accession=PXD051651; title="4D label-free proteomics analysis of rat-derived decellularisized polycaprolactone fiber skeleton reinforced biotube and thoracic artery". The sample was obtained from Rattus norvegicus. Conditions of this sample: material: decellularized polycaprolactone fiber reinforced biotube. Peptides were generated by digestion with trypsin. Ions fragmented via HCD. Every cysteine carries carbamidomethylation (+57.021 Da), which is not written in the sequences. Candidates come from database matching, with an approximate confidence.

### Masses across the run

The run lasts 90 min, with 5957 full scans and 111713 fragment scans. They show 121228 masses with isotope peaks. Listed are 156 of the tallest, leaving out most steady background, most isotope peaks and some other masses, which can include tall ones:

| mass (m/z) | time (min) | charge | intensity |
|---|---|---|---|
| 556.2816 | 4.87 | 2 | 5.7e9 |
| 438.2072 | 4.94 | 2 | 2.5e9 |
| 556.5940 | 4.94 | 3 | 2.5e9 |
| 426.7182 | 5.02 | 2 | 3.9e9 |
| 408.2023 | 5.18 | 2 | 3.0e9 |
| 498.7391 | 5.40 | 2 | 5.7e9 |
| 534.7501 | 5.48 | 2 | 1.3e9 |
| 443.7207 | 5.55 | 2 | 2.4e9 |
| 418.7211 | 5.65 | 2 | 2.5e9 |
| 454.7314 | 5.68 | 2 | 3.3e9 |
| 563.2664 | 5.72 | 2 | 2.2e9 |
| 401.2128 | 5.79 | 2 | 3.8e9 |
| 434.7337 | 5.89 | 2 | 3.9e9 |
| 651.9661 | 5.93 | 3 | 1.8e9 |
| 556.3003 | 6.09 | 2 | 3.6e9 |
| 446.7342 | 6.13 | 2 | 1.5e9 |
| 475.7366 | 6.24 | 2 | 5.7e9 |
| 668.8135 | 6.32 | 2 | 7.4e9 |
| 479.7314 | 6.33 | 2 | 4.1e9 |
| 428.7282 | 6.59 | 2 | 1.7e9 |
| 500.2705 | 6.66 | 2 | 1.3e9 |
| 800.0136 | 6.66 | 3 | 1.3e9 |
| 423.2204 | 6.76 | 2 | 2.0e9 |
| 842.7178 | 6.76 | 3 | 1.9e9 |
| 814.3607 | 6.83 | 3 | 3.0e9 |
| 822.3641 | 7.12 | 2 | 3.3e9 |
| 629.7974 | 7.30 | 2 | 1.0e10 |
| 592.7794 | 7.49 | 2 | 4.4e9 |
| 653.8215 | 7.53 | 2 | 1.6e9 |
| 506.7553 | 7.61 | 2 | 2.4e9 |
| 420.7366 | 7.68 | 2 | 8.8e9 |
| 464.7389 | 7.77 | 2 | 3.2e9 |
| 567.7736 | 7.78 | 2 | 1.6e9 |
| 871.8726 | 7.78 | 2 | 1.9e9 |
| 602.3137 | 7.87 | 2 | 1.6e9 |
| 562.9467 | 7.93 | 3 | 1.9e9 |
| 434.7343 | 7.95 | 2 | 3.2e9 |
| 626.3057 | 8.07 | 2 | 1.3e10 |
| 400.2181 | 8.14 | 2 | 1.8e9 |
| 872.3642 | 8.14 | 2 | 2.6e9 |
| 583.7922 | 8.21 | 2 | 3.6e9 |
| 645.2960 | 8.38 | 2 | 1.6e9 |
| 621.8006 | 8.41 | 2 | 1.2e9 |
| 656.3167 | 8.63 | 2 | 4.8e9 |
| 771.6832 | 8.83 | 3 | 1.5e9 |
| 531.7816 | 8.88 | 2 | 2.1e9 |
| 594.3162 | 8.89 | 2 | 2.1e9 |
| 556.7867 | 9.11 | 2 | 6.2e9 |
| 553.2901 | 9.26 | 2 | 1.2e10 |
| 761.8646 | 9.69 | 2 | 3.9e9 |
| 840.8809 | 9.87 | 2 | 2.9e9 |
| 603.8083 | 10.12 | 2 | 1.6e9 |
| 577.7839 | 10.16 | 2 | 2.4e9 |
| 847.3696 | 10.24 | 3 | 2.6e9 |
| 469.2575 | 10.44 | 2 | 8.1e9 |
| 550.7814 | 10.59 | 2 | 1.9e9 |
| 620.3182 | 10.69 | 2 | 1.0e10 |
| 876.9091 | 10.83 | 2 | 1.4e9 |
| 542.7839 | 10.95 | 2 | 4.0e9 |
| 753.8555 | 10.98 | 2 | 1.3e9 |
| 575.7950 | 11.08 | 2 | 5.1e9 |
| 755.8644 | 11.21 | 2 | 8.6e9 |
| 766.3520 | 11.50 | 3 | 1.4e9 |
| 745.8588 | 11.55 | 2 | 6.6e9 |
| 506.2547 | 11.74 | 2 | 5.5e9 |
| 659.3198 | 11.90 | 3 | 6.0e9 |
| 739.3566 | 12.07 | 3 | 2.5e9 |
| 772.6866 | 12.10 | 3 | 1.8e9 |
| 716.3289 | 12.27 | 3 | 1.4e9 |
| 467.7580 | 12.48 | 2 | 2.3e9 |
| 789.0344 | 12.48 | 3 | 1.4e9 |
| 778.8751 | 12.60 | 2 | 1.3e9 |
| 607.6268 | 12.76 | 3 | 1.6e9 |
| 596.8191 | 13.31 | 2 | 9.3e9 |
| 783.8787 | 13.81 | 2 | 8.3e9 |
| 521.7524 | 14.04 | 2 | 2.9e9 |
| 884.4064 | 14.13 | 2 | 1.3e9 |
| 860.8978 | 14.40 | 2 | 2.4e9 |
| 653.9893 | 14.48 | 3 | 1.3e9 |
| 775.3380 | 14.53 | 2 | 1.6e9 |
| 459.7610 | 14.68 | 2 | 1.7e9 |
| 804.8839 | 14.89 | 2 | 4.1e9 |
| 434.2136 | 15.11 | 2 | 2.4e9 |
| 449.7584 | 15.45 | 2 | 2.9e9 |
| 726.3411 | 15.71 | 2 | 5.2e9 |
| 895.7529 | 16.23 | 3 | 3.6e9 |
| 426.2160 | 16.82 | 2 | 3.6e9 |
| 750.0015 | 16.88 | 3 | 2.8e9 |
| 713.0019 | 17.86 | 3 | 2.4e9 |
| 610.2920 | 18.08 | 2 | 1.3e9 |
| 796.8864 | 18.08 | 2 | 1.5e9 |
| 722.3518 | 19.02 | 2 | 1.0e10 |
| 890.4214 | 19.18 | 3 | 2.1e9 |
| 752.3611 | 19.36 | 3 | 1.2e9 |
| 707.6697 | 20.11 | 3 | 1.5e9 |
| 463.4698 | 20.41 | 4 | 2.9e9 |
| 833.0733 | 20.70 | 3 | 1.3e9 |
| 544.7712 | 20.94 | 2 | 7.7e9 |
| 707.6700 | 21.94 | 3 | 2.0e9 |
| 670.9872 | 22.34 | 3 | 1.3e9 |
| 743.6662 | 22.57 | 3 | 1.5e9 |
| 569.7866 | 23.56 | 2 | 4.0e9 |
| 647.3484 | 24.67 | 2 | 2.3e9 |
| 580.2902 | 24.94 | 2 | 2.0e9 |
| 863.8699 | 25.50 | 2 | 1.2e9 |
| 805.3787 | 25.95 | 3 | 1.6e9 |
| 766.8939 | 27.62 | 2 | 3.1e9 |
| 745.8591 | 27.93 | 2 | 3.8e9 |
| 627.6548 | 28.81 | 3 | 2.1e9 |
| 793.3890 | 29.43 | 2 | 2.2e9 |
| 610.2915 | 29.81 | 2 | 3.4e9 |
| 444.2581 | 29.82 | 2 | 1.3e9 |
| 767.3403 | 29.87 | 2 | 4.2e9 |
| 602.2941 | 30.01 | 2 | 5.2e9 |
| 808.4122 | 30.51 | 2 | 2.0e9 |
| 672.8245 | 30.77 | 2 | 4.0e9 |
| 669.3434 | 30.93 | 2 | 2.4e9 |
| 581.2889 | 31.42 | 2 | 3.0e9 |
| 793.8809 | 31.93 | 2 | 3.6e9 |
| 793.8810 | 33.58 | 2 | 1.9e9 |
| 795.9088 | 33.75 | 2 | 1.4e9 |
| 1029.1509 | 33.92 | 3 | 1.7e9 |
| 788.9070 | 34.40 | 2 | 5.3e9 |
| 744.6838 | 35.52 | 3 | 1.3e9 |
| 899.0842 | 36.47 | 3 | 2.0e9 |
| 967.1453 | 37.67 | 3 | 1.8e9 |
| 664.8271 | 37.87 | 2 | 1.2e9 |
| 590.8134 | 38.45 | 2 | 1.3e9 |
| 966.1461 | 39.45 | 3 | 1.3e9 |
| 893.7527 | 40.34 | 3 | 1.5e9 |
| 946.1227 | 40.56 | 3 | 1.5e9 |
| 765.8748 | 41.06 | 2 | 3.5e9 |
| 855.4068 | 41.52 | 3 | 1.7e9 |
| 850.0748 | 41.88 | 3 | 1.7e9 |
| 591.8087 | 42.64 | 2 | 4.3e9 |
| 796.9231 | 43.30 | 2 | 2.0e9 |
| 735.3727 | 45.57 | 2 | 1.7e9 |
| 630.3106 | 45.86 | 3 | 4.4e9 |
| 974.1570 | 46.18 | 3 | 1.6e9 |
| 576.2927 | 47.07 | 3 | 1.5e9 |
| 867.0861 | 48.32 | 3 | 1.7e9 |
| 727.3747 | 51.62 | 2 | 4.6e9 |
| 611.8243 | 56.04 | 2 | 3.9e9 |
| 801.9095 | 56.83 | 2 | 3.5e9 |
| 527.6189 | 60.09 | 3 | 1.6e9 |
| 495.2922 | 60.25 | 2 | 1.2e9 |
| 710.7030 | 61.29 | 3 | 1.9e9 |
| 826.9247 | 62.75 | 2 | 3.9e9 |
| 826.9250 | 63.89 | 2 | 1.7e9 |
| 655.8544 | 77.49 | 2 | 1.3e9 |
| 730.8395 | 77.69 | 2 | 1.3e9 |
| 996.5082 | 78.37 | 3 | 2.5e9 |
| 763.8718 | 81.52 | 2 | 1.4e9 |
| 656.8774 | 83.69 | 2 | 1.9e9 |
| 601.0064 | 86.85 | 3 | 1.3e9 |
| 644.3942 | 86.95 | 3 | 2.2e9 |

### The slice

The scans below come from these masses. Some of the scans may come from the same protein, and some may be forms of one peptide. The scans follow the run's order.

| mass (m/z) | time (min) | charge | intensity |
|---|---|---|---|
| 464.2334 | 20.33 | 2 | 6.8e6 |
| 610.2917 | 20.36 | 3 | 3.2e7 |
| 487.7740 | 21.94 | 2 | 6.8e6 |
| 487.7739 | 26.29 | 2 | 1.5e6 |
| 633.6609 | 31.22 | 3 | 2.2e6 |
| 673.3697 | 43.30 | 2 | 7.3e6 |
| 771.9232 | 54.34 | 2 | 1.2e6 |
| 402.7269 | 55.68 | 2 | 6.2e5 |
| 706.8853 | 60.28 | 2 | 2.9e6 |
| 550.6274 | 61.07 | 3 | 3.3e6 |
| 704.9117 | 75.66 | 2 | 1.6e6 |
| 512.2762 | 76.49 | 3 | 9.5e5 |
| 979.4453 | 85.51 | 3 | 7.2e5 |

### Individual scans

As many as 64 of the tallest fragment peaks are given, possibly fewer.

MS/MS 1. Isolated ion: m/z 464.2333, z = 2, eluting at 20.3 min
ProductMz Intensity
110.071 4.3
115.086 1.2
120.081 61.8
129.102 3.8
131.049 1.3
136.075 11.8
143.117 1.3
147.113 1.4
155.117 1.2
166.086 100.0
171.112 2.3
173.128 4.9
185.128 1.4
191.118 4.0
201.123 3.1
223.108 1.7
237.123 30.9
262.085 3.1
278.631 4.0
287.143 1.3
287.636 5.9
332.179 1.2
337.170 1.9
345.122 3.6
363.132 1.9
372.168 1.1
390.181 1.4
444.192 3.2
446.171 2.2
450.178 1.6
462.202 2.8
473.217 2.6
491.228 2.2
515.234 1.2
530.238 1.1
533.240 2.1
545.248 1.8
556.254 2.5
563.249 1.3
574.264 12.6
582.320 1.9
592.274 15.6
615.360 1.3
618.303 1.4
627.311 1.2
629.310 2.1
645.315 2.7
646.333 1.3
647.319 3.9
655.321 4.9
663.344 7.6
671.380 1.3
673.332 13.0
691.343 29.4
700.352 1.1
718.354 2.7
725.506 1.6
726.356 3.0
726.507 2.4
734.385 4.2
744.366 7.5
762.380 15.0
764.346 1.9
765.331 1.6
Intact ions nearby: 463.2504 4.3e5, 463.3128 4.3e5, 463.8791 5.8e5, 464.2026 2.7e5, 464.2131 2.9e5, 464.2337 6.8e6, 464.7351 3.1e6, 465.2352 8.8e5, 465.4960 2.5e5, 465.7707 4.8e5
Candidates: {"KTCTTVAF": 0.98}
Protein: Large ribosomal subunit protein eL8 (Rpl7a, P62425)
Fragment matches: 120.081 imm F | 143.117 int(VA-CO) | 166.086 y(1) | 171.112 int(VA) | 173.128 int(TV-CO) | 201.123 int(TV) | 237.123 y(2) | 262.085 int(TC) | 287.636 b(5)-H2O++ | 337.170 b(6)-H2O++ | 345.122 int(TCT-H2O) | 363.132 int(TCT) | 372.168 b(3)-H2O | 390.181 b(3) | 462.202 int(CTTV) | 473.217 b(4)-H2O | 491.228 b(4) | 574.264 b(5)-H2O | 592.274 b(5) | 663.344 a(6) | 673.332 b(6)-H2O | 691.343 b(6) | 734.385 a(7) | 744.366 b(7)-H2O | 762.380 b(7)

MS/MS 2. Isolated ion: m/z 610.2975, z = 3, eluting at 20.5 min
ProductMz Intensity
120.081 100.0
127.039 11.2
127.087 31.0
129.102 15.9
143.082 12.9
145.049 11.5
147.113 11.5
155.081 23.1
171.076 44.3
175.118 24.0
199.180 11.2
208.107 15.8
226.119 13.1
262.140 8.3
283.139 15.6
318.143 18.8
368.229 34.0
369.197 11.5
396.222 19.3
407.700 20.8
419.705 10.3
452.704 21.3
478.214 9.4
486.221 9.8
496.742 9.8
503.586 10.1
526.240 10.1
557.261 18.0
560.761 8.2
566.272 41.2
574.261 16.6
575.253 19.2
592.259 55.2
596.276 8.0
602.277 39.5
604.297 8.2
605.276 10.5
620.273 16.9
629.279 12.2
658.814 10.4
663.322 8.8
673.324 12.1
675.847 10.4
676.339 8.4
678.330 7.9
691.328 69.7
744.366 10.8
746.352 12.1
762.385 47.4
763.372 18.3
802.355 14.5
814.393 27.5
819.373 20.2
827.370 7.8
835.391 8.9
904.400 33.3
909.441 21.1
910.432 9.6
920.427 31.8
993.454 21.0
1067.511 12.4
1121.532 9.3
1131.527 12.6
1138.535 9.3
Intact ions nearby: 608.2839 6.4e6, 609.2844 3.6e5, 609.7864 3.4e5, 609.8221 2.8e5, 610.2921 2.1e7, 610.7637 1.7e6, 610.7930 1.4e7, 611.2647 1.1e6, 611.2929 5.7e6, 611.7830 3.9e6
Candidates: {"KTCTTVAFTQVNSEDK": 0.99}
Protein: Large ribosomal subunit protein eL8 (Rpl7a, P62425)
Fragment matches: 120.081 imm F | 129.102 y(1)-H2O | 147.113 y(1) | 262.140 y(2) | 478.214 y(4) | 496.742 b(9)-H2O++ | 560.761 y(10)-H2O++ | 574.261 b(5)-H2O | 575.253 b(5)-NH3 | 592.259 y(5) | 604.297 parent-H2O+++ | 673.324 b(6)-H2O | 676.339 b(12)++ | 691.328 y(6) | 744.366 b(7)-H2O | 762.385 b(7) | 802.355 y(7)-NH3 | 819.373 y(7) | 909.441 b(8) | 920.427 y(8) | 1067.511 y(9) | 1121.532 b(10)-NH3

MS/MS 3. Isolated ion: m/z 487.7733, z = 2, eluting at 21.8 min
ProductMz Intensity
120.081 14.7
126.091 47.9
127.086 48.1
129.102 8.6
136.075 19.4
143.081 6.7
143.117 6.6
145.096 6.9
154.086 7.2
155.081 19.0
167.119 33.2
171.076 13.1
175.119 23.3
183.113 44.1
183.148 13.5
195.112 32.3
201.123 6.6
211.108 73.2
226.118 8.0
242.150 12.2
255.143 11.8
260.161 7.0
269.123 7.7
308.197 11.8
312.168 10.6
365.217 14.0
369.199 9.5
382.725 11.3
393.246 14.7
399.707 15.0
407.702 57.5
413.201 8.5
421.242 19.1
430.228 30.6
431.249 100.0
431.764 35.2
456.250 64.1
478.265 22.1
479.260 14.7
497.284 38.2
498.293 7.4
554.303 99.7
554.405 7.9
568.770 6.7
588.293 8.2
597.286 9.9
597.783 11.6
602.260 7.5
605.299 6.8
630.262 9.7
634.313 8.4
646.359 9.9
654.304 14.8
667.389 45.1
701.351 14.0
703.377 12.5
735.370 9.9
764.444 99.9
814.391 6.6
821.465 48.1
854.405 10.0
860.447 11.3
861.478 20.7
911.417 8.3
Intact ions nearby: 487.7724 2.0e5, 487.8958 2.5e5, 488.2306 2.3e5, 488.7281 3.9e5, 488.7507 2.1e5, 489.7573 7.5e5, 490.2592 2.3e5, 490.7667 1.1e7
Candidates: {"(pyro)-QVAVPQPPR": 0.70}
Protein: Cardiomyopathy-associated protein 5 (Cmya5, M0R557), if the peptide is right
Fragment matches: 175.119 y(1) | 183.113 a(2) | 211.108 b(2) | 255.143 y(2)-NH3 | 382.725 y(7)++ | 478.265 b(5) | 479.260 parent-NH3++ | 497.284 y(4) | 703.377 b(7) | 764.444 y(7)

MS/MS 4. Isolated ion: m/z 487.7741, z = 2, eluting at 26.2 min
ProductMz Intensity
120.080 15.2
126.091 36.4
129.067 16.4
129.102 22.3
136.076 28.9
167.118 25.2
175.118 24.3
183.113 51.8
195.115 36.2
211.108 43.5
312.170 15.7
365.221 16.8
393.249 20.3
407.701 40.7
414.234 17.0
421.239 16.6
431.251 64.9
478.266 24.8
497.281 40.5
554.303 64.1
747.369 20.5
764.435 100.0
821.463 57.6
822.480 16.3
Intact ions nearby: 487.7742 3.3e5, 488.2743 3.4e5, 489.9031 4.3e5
Candidates: {"(pyro)-QVAVPQPPR": 0.80}
Protein: Cardiomyopathy-associated protein 5 (Cmya5, M0R557), if the peptide is right
Fragment matches: 175.118 y(1) | 183.113 a(2) | 211.108 b(2) | 478.266 b(5) | 497.281 y(4) | 764.435 y(7)

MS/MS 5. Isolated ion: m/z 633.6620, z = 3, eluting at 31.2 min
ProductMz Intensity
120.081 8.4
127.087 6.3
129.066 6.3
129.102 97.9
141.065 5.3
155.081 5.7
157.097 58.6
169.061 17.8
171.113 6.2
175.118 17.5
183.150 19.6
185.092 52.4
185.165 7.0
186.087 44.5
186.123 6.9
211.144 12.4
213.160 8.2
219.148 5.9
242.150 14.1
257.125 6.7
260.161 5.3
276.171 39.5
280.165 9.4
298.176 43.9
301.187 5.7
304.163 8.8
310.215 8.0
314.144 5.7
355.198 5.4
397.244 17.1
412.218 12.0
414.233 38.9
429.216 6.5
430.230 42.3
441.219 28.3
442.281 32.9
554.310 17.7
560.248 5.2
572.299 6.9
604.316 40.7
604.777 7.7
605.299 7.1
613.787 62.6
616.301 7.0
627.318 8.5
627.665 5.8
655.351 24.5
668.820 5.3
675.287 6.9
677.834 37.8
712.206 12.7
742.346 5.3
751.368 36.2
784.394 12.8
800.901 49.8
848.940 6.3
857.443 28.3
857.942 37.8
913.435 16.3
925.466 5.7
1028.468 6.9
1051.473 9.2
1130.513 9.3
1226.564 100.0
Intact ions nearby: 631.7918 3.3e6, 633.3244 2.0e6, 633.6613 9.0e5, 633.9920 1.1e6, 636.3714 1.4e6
Candidates: {"SPIVFKPTDEETIHER at M+1": 0.99}
Protein: Interferon-gamma-inducible GTPase Ifgga2 protein (LOC134483037, J7PDL5)
Fragment matches: 120.081 imm F | 157.097 a(2) | 175.118 y(1) | 183.150 int(PI-CO) | 185.092 b(2) | 185.165 int(IV-CO) | 211.144 int(PI) | 213.160 int(IV) | 276.171 int(FK) | 280.165 b(3)-H2O | 298.176 b(3) | 304.163 y(2) | 310.215 int(PIV) | 397.244 b(4) | 441.219 y(3) | 554.310 y(4) | 604.316 y(15)+++ | 604.777 y(10)-H2O++ | 613.787 y(10)++ | 627.318 parent-H2O+++ | 655.351 y(5) | 677.834 y(11)++ | 751.368 y(12)++ | 784.394 y(6) | 800.901 y(13)++ | 857.443 y(14)++ | 857.942 y(14)++ isotope | 913.435 y(7) | 1028.468 y(8) | 1226.564 y(10)

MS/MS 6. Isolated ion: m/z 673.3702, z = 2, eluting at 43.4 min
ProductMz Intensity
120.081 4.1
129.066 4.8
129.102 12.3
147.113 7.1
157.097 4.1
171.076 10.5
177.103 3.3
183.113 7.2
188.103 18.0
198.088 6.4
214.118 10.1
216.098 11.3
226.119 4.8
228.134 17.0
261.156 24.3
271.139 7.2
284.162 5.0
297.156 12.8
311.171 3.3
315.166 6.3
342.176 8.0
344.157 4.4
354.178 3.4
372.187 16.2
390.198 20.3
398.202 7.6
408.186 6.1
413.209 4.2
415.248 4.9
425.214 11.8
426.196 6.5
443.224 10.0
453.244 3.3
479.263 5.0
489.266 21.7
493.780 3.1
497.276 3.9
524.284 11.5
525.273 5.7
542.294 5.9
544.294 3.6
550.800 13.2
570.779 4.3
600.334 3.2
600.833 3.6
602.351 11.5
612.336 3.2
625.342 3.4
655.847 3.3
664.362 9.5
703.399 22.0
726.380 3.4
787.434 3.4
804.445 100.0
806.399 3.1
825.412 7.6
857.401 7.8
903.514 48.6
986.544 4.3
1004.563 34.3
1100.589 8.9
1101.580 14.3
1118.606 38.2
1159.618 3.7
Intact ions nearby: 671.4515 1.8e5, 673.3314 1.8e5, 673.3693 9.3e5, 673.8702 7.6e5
Candidates: {"AGVNTVTTLVENK": 0.99}
Protein: Large ribosomal subunit protein eL8 (Rpl7a, P62425)
Fragment matches: 129.066 b(2) | 129.102 y(1)-H2O | 147.113 y(1) | 157.097 int(GV) | 188.103 int(NT-CO) | 198.088 int(NT-H2O) | 214.118 int(VN) | 216.098 int(NT) | 228.134 b(3) | 261.156 y(2) | 271.139 int(GVN) | 297.156 int(VNT-H2O) | 315.166 int(VNT) | 342.176 b(4) | 372.187 y(3)-H2O | 390.198 y(3) | 425.214 b(5)-H2O | 426.196 b(5)-NH3 | 443.224 b(5) | 489.266 y(4) | 493.780 y(9)-H2O++ | 524.284 b(6)-H2O | 542.294 b(6) | 550.800 y(10)-H2O++ | 600.334 y(11)-H2O++ | 600.833 y(11)-NH3++ | 602.351 y(5) | 664.362 parent-H2O++ | 703.399 y(6) | 726.380 b(8)-H2O | 804.445 y(7) | 903.514 y(8) | 986.544 y(9)-H2O | 1004.563 y(9) | 1100.589 y(10)-H2O | 1101.580 y(10)-NH3 | 1118.606 y(10)

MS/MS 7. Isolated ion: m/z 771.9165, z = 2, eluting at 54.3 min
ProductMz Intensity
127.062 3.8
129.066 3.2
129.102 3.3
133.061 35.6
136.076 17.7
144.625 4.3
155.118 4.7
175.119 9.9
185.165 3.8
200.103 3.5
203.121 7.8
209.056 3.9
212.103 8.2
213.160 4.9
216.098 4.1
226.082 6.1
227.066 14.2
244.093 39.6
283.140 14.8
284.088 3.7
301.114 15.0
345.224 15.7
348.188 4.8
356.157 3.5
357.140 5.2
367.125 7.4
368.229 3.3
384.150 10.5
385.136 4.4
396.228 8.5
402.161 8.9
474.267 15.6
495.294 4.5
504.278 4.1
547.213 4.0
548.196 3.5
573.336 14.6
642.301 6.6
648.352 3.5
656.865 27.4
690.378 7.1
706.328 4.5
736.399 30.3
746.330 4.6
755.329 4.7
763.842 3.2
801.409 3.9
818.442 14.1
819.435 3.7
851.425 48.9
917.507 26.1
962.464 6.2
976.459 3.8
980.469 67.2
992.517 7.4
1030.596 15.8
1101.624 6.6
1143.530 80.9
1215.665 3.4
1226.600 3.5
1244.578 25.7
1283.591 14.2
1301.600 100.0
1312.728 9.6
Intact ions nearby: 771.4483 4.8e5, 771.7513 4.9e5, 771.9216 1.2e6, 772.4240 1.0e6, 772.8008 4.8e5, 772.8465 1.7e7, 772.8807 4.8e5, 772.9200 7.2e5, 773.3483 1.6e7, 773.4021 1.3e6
Candidates: {"VMPNAIVQSVGVSGGK": 0.99}
Protein: Apoptosis-inducing factor 1, mitochondrial (Aifm1, Q9JM53)
Fragment matches: 129.102 y(1)-H2O | 203.121 a(2) | 348.188 y(4) | 504.278 y(6) | 648.352 y(14)-NH3++ | 656.865 y(14)++ | 690.378 y(8) | 801.409 y(9)-NH3 | 818.442 y(9) | 917.507 y(10) | 1030.596 y(11) | 1101.624 y(12) | 1215.665 y(13) | 1312.728 y(14)
Likely interfering peptide: DQGTYEDYVEGLR/2 at m/z 772.85, with 175.119 y(1) | 244.093 b(2) | 301.114 b(3) | 345.224 y(3) | 402.161 b(4) | 474.267 y(4) | 573.336 y(5) | 736.399 y(6) | 851.425 y(7) | 980.469 y(8) | 1143.530 y(9) | 1244.578 y(10) | 1301.600 y(11)

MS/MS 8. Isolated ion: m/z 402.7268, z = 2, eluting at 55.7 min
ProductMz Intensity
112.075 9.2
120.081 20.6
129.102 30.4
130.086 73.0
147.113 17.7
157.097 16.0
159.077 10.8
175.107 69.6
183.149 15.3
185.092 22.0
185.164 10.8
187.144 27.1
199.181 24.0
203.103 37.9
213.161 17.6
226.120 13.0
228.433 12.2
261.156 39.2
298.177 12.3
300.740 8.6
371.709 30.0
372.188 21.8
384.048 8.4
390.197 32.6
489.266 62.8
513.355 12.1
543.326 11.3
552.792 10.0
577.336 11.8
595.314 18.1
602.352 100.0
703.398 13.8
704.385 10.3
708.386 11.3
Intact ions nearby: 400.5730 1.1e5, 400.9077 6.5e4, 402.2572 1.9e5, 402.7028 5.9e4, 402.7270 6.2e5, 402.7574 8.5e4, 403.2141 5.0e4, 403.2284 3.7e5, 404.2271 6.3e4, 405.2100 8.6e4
Compared with scan 6, this peptide measures about 541.29 Da lighter. The peaks in common include that scan's y(1), y(2), y(3), y(4), y(5) and y(6).
Candidates: {"TTLVENK": 0.99}
Protein: Large ribosomal subunit protein eL8 (Rpl7a, P62425)
Fragment matches: 129.102 y(1)-H2O | 130.086 y(1)-NH3 | 147.113 y(1) | 175.107 a(2) | 185.092 b(2)-H2O | 185.164 int(LV-CO) | 203.103 b(2) | 213.161 int(LV) | 261.156 y(2) | 298.177 b(3)-H2O | 372.188 y(3)-H2O | 390.197 y(3) | 489.266 y(4) | 602.352 y(5) | 703.398 y(6)

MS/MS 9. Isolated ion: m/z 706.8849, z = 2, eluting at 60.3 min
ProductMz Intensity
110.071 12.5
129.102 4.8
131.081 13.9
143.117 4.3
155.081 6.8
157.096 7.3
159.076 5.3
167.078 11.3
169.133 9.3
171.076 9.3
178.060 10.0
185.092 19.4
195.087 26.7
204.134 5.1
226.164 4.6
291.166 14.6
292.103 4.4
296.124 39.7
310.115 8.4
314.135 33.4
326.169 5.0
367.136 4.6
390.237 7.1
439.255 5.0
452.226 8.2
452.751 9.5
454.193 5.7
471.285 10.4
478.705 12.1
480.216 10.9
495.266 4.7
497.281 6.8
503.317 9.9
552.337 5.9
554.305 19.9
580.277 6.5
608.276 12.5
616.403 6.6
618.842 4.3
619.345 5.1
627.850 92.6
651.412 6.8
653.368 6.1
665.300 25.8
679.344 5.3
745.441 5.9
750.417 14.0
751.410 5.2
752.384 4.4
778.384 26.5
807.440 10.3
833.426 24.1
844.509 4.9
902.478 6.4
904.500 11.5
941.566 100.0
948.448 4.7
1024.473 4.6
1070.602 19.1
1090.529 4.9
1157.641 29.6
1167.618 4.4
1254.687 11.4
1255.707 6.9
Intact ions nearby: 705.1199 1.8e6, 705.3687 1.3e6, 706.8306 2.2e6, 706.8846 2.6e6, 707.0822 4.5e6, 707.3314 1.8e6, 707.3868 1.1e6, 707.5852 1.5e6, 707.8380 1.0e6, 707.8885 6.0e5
Candidates: {"SAPSEPVEILVSGK": 0.50, "SAPSEPVELLVSGK": 0.50}
I/L variants: identical fragment masses.
Protein: Paired Ig-like receptor B (Lilrb1, A0A0G2JYU1) (or a close relative)
Fragment matches under the best match: 129.102 y(1)-H2O | 131.081 a(2) | 157.096 int(PS-CO) | 159.076 b(2) | 185.092 int(PS) | 204.134 y(2) | 291.166 y(3) | 296.124 int(PSE-H2O) | 314.135 int(PSE) | 326.169 int(EPV) | 390.237 y(4) | 439.255 int(PVEI) | 454.193 b(5)-H2O | 471.285 y(9)++ | 503.317 y(5) | 552.337 int(PVEIL) | 616.403 y(6) | 618.842 y(12)-H2O++ | 619.345 y(12)-NH3++ | 627.850 y(12)++ | 745.441 y(7) | 844.509 y(8) | 941.566 y(9) | 1070.602 y(10) | 1157.641 y(11) | 1254.687 y(12)

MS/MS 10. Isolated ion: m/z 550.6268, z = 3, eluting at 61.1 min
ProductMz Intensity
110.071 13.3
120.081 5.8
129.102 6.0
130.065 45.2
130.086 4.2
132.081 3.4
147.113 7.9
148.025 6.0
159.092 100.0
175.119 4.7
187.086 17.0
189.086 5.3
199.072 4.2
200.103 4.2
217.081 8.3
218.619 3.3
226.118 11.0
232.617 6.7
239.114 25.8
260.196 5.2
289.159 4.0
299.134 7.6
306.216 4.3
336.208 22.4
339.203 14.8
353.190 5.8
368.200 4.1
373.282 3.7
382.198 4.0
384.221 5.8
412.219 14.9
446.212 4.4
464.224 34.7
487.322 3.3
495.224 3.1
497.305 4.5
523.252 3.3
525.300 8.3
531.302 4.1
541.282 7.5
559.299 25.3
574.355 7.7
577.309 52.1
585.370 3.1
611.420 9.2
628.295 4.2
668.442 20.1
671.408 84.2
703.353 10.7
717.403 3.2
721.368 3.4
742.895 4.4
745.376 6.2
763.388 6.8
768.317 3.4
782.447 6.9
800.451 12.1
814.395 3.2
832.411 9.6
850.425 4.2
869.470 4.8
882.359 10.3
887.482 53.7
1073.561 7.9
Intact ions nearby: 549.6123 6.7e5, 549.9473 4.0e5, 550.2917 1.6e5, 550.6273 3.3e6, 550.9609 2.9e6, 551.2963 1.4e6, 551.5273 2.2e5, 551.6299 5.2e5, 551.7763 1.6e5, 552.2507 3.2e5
Candidates: {"HTPQLWSEPSNLLK": 0.99}
Protein: Paired Ig-like receptor B (Lilrb1, A0A0G2JYU1)
Fragment matches: 110.071 imm H | 129.102 y(1)-H2O | 130.086 y(1)-NH3 | 147.113 y(1) | 159.092 imm W | 189.086 int(SE-CO) | 199.072 int(SE-H2O) | 217.081 int(SE) | 226.118 int(PQ) | 232.617 b(4)++ | 239.114 b(2) | 260.196 y(2) | 289.159 b(5)++ | 299.134 int(PSN) | 336.208 y(6)++ | 339.203 int(PQL) | 373.282 y(3) | 382.198 b(6)++ | 412.219 int(PSNL) | 446.212 b(4)-H2O | 464.224 b(4) | 487.322 y(4) | 525.300 int(PSNLL) | 559.299 b(5)-H2O | 574.355 y(5) | 577.309 b(5) | 671.408 y(6) | 745.376 b(6)-H2O | 763.388 b(6) | 782.447 y(7)-H2O | 800.451 y(7) | 832.411 b(7)-H2O | 850.425 b(7) | 869.470 y(8)-H2O | 887.482 y(8) | 1073.561 y(9)

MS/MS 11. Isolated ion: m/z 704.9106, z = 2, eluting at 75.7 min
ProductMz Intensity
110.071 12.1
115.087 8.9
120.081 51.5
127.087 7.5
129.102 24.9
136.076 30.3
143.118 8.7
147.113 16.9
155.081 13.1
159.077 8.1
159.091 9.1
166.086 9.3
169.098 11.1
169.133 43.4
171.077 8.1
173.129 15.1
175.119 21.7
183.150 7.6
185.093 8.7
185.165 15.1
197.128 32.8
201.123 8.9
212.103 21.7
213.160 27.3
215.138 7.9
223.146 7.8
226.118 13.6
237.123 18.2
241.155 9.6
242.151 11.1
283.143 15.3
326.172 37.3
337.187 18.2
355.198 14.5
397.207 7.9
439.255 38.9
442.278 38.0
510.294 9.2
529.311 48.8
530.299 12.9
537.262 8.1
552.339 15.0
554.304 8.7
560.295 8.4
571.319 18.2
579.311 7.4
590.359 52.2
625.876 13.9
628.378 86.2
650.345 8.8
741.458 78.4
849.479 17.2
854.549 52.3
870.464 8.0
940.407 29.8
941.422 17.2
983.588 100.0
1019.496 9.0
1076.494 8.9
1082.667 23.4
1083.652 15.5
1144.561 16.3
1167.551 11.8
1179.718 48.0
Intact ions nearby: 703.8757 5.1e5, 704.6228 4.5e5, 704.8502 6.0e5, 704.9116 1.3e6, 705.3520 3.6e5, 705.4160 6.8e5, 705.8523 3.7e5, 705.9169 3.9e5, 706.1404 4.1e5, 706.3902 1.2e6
Candidates: {"ASAPVELIVSGPIR": 0.99}
Protein: Paired Ig-like receptor B (Lilrb1, A0A0G2JYU1)
Fragment matches: 127.087 int(GP-CO) | 155.081 int(GP) | 159.077 b(2) | 169.098 int(AP) | 169.133 int(PV-CO) | 175.119 y(1) | 185.165 int(IV-CO) | 197.128 int(PV) | 212.103 b(3)-H2O | 213.160 int(IV) | 326.172 int(PVE) | 355.198 int(SAPV) | 397.207 int(APVE) | 439.255 int(PVEL) | 442.278 y(4) | 529.311 y(5) | 537.262 b(6)-H2O | 552.339 int(PVELI) | 590.359 y(11)++ | 625.876 y(12)++ | 628.378 y(6) | 650.345 b(7)-H2O | 741.458 y(7) | 854.549 y(8) | 983.588 y(9) | 1082.667 y(10) | 1179.718 y(11)

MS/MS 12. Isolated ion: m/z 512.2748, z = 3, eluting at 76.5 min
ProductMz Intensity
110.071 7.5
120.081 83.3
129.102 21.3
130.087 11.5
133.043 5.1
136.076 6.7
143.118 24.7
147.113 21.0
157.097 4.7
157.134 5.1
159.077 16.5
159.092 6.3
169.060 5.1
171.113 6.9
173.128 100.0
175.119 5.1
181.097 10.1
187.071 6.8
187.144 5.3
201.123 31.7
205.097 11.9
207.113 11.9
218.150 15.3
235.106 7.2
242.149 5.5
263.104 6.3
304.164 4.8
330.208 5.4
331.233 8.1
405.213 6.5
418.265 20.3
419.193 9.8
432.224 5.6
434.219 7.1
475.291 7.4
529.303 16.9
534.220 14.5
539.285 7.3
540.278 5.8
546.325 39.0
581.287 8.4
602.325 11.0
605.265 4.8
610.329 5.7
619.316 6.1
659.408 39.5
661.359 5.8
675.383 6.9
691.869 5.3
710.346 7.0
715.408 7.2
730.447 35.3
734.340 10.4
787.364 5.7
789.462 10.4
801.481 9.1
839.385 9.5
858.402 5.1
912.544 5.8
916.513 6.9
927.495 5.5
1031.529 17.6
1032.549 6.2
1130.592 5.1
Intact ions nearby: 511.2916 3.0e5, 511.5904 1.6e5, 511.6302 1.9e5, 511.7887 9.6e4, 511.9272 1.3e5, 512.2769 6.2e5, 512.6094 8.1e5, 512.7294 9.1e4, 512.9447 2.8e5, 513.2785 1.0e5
Candidates: {"TVFGVDDAALQSLAK": 0.99}
Protein: Interferon-gamma-inducible GTPase Ifgga2 protein (LOC134483037, J7PDL5)
Fragment matches: 120.081 imm F | 129.102 y(1)-H2O | 130.087 y(1)-NH3 | 147.113 y(1) | 157.097 int(GV) | 159.077 int(DA-CO) | 173.128 a(2) | 187.071 int(DA) | 201.123 b(2) | 205.097 int(FG) | 218.150 y(2) | 242.149 int(LQ) | 304.164 int(VFG) | 330.208 y(6)++ | 331.233 y(3) | 405.213 b(4) | 418.265 y(4) | 419.193 int(FGVD) | 529.303 y(5)-NH3 | 546.325 y(5) | 619.316 b(6) | 659.408 y(6) | 730.447 y(7) | 734.340 b(7) | 787.364 b(8)-H2O | 801.481 y(8) | 858.402 b(9)-H2O | 916.513 y(9) | 1031.529 y(10) | 1130.592 y(11)

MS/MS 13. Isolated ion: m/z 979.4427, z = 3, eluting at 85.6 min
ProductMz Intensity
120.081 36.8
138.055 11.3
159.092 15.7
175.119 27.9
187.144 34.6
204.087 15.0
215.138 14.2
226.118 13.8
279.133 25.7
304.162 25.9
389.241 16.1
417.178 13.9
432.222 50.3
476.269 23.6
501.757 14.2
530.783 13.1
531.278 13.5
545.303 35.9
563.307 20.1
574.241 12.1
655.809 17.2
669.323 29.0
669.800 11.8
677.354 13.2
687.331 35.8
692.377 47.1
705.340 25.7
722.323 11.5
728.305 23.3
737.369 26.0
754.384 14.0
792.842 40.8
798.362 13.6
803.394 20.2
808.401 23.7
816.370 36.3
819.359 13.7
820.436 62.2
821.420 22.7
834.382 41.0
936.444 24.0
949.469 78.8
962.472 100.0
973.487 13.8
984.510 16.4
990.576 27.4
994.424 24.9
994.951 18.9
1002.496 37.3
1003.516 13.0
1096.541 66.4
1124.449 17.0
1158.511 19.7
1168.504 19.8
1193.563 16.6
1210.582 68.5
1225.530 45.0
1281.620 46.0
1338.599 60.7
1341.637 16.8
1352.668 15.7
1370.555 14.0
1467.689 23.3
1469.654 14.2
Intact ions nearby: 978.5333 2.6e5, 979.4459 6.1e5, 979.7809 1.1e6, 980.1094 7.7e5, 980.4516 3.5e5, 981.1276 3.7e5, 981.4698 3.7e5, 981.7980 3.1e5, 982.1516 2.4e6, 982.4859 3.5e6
Candidates: {"TLDCTHPVEDGIMDAANFEQFLQER": 0.99}
Protein: Large ribosomal subunit protein eL22 (Rpl22, A0A8I5ZZF1)
Fragment matches: 120.081 imm F | 175.119 y(1) | 187.144 a(2) | 215.138 b(2) | 304.162 y(2) | 417.178 int(DGIM) | 432.222 y(3) | 545.303 y(4) | 669.800 b(12)++ | 692.377 y(5) | 728.305 b(6) | 792.842 b(14)++ | 803.394 y(6)-NH3 | 819.359 b(15)-H2O++ | 820.436 y(6) | 949.469 y(7) | 994.424 b(18)++ | 1096.541 y(8) | 1168.504 b(10) | 1193.563 y(9)-NH3 | 1210.582 y(9) | 1225.530 b(11) | 1281.620 y(10) | 1338.599 b(12) | 1352.668 y(11) | 1467.689 y(12) | 1469.654 b(13)

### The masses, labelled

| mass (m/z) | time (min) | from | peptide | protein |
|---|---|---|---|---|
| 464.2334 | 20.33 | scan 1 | KTCTTVAF | Rpl7a |
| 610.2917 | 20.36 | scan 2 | KTCTTVAFTQVNSEDK | Rpl7a |
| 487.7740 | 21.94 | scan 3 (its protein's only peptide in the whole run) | (pyro)-QVAVPQPPR (uncertain) | Cmya5, if the peptide is right (rests on one peptide) |
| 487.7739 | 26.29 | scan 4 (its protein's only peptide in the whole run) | (pyro)-QVAVPQPPR (uncertain) | Cmya5, if the peptide is right (rests on one peptide) |
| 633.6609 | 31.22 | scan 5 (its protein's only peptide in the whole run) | SPIVFKPTDEETIHER at M+1 | Interferon-gamma-inducible GTPase Ifgga2 protein (J7PDL5) (rests on one peptide) |
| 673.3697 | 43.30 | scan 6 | AGVNTVTTLVENK | Rpl7a |
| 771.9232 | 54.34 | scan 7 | VMPNAIVQSVGVSGGK | Aifm1 |
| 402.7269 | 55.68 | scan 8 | TTLVENK | Rpl7a |
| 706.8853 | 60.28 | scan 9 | SAPSEPVEILVSGK (I or L uncertain) | Lilrb1 (or a close relative) |
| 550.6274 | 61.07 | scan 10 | HTPQLWSEPSNLLK | Lilrb1 |
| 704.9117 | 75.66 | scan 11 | ASAPVELIVSGPIR | Lilrb1 |
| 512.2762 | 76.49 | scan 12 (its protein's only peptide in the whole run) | TVFGVDDAALQSLAK | Interferon-gamma-inducible GTPase Ifgga2 protein (J7PDL5) (rests on one peptide) |
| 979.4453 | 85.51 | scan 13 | TLDCTHPVEDGIMDAANFEQFLQER | Rpl22 |

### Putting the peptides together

- Scans 1, 2, 6 and 8: 4 peptides of Large ribosomal subunit protein eL8 (Rpl7a, P62425). These scans cover residues 138-150 and 197-212 of its 266 residues.
- Scans 5 and 12: 2 peptides of Interferon-gamma-inducible GTPase Ifgga2 protein (LOC134483037, J7PDL5). These scans cover residues 318-332 and 347-362 of its 418 residues.
- Scans 9, 10 and 11: 3 peptides of Paired Ig-like receptor B (Lilrb1, A0A0G2JYU1). These scans cover residues 209-222, 1025-1038 and 1230-1243 of its 1464 residues. 1 of the peptides could also come from a close relative.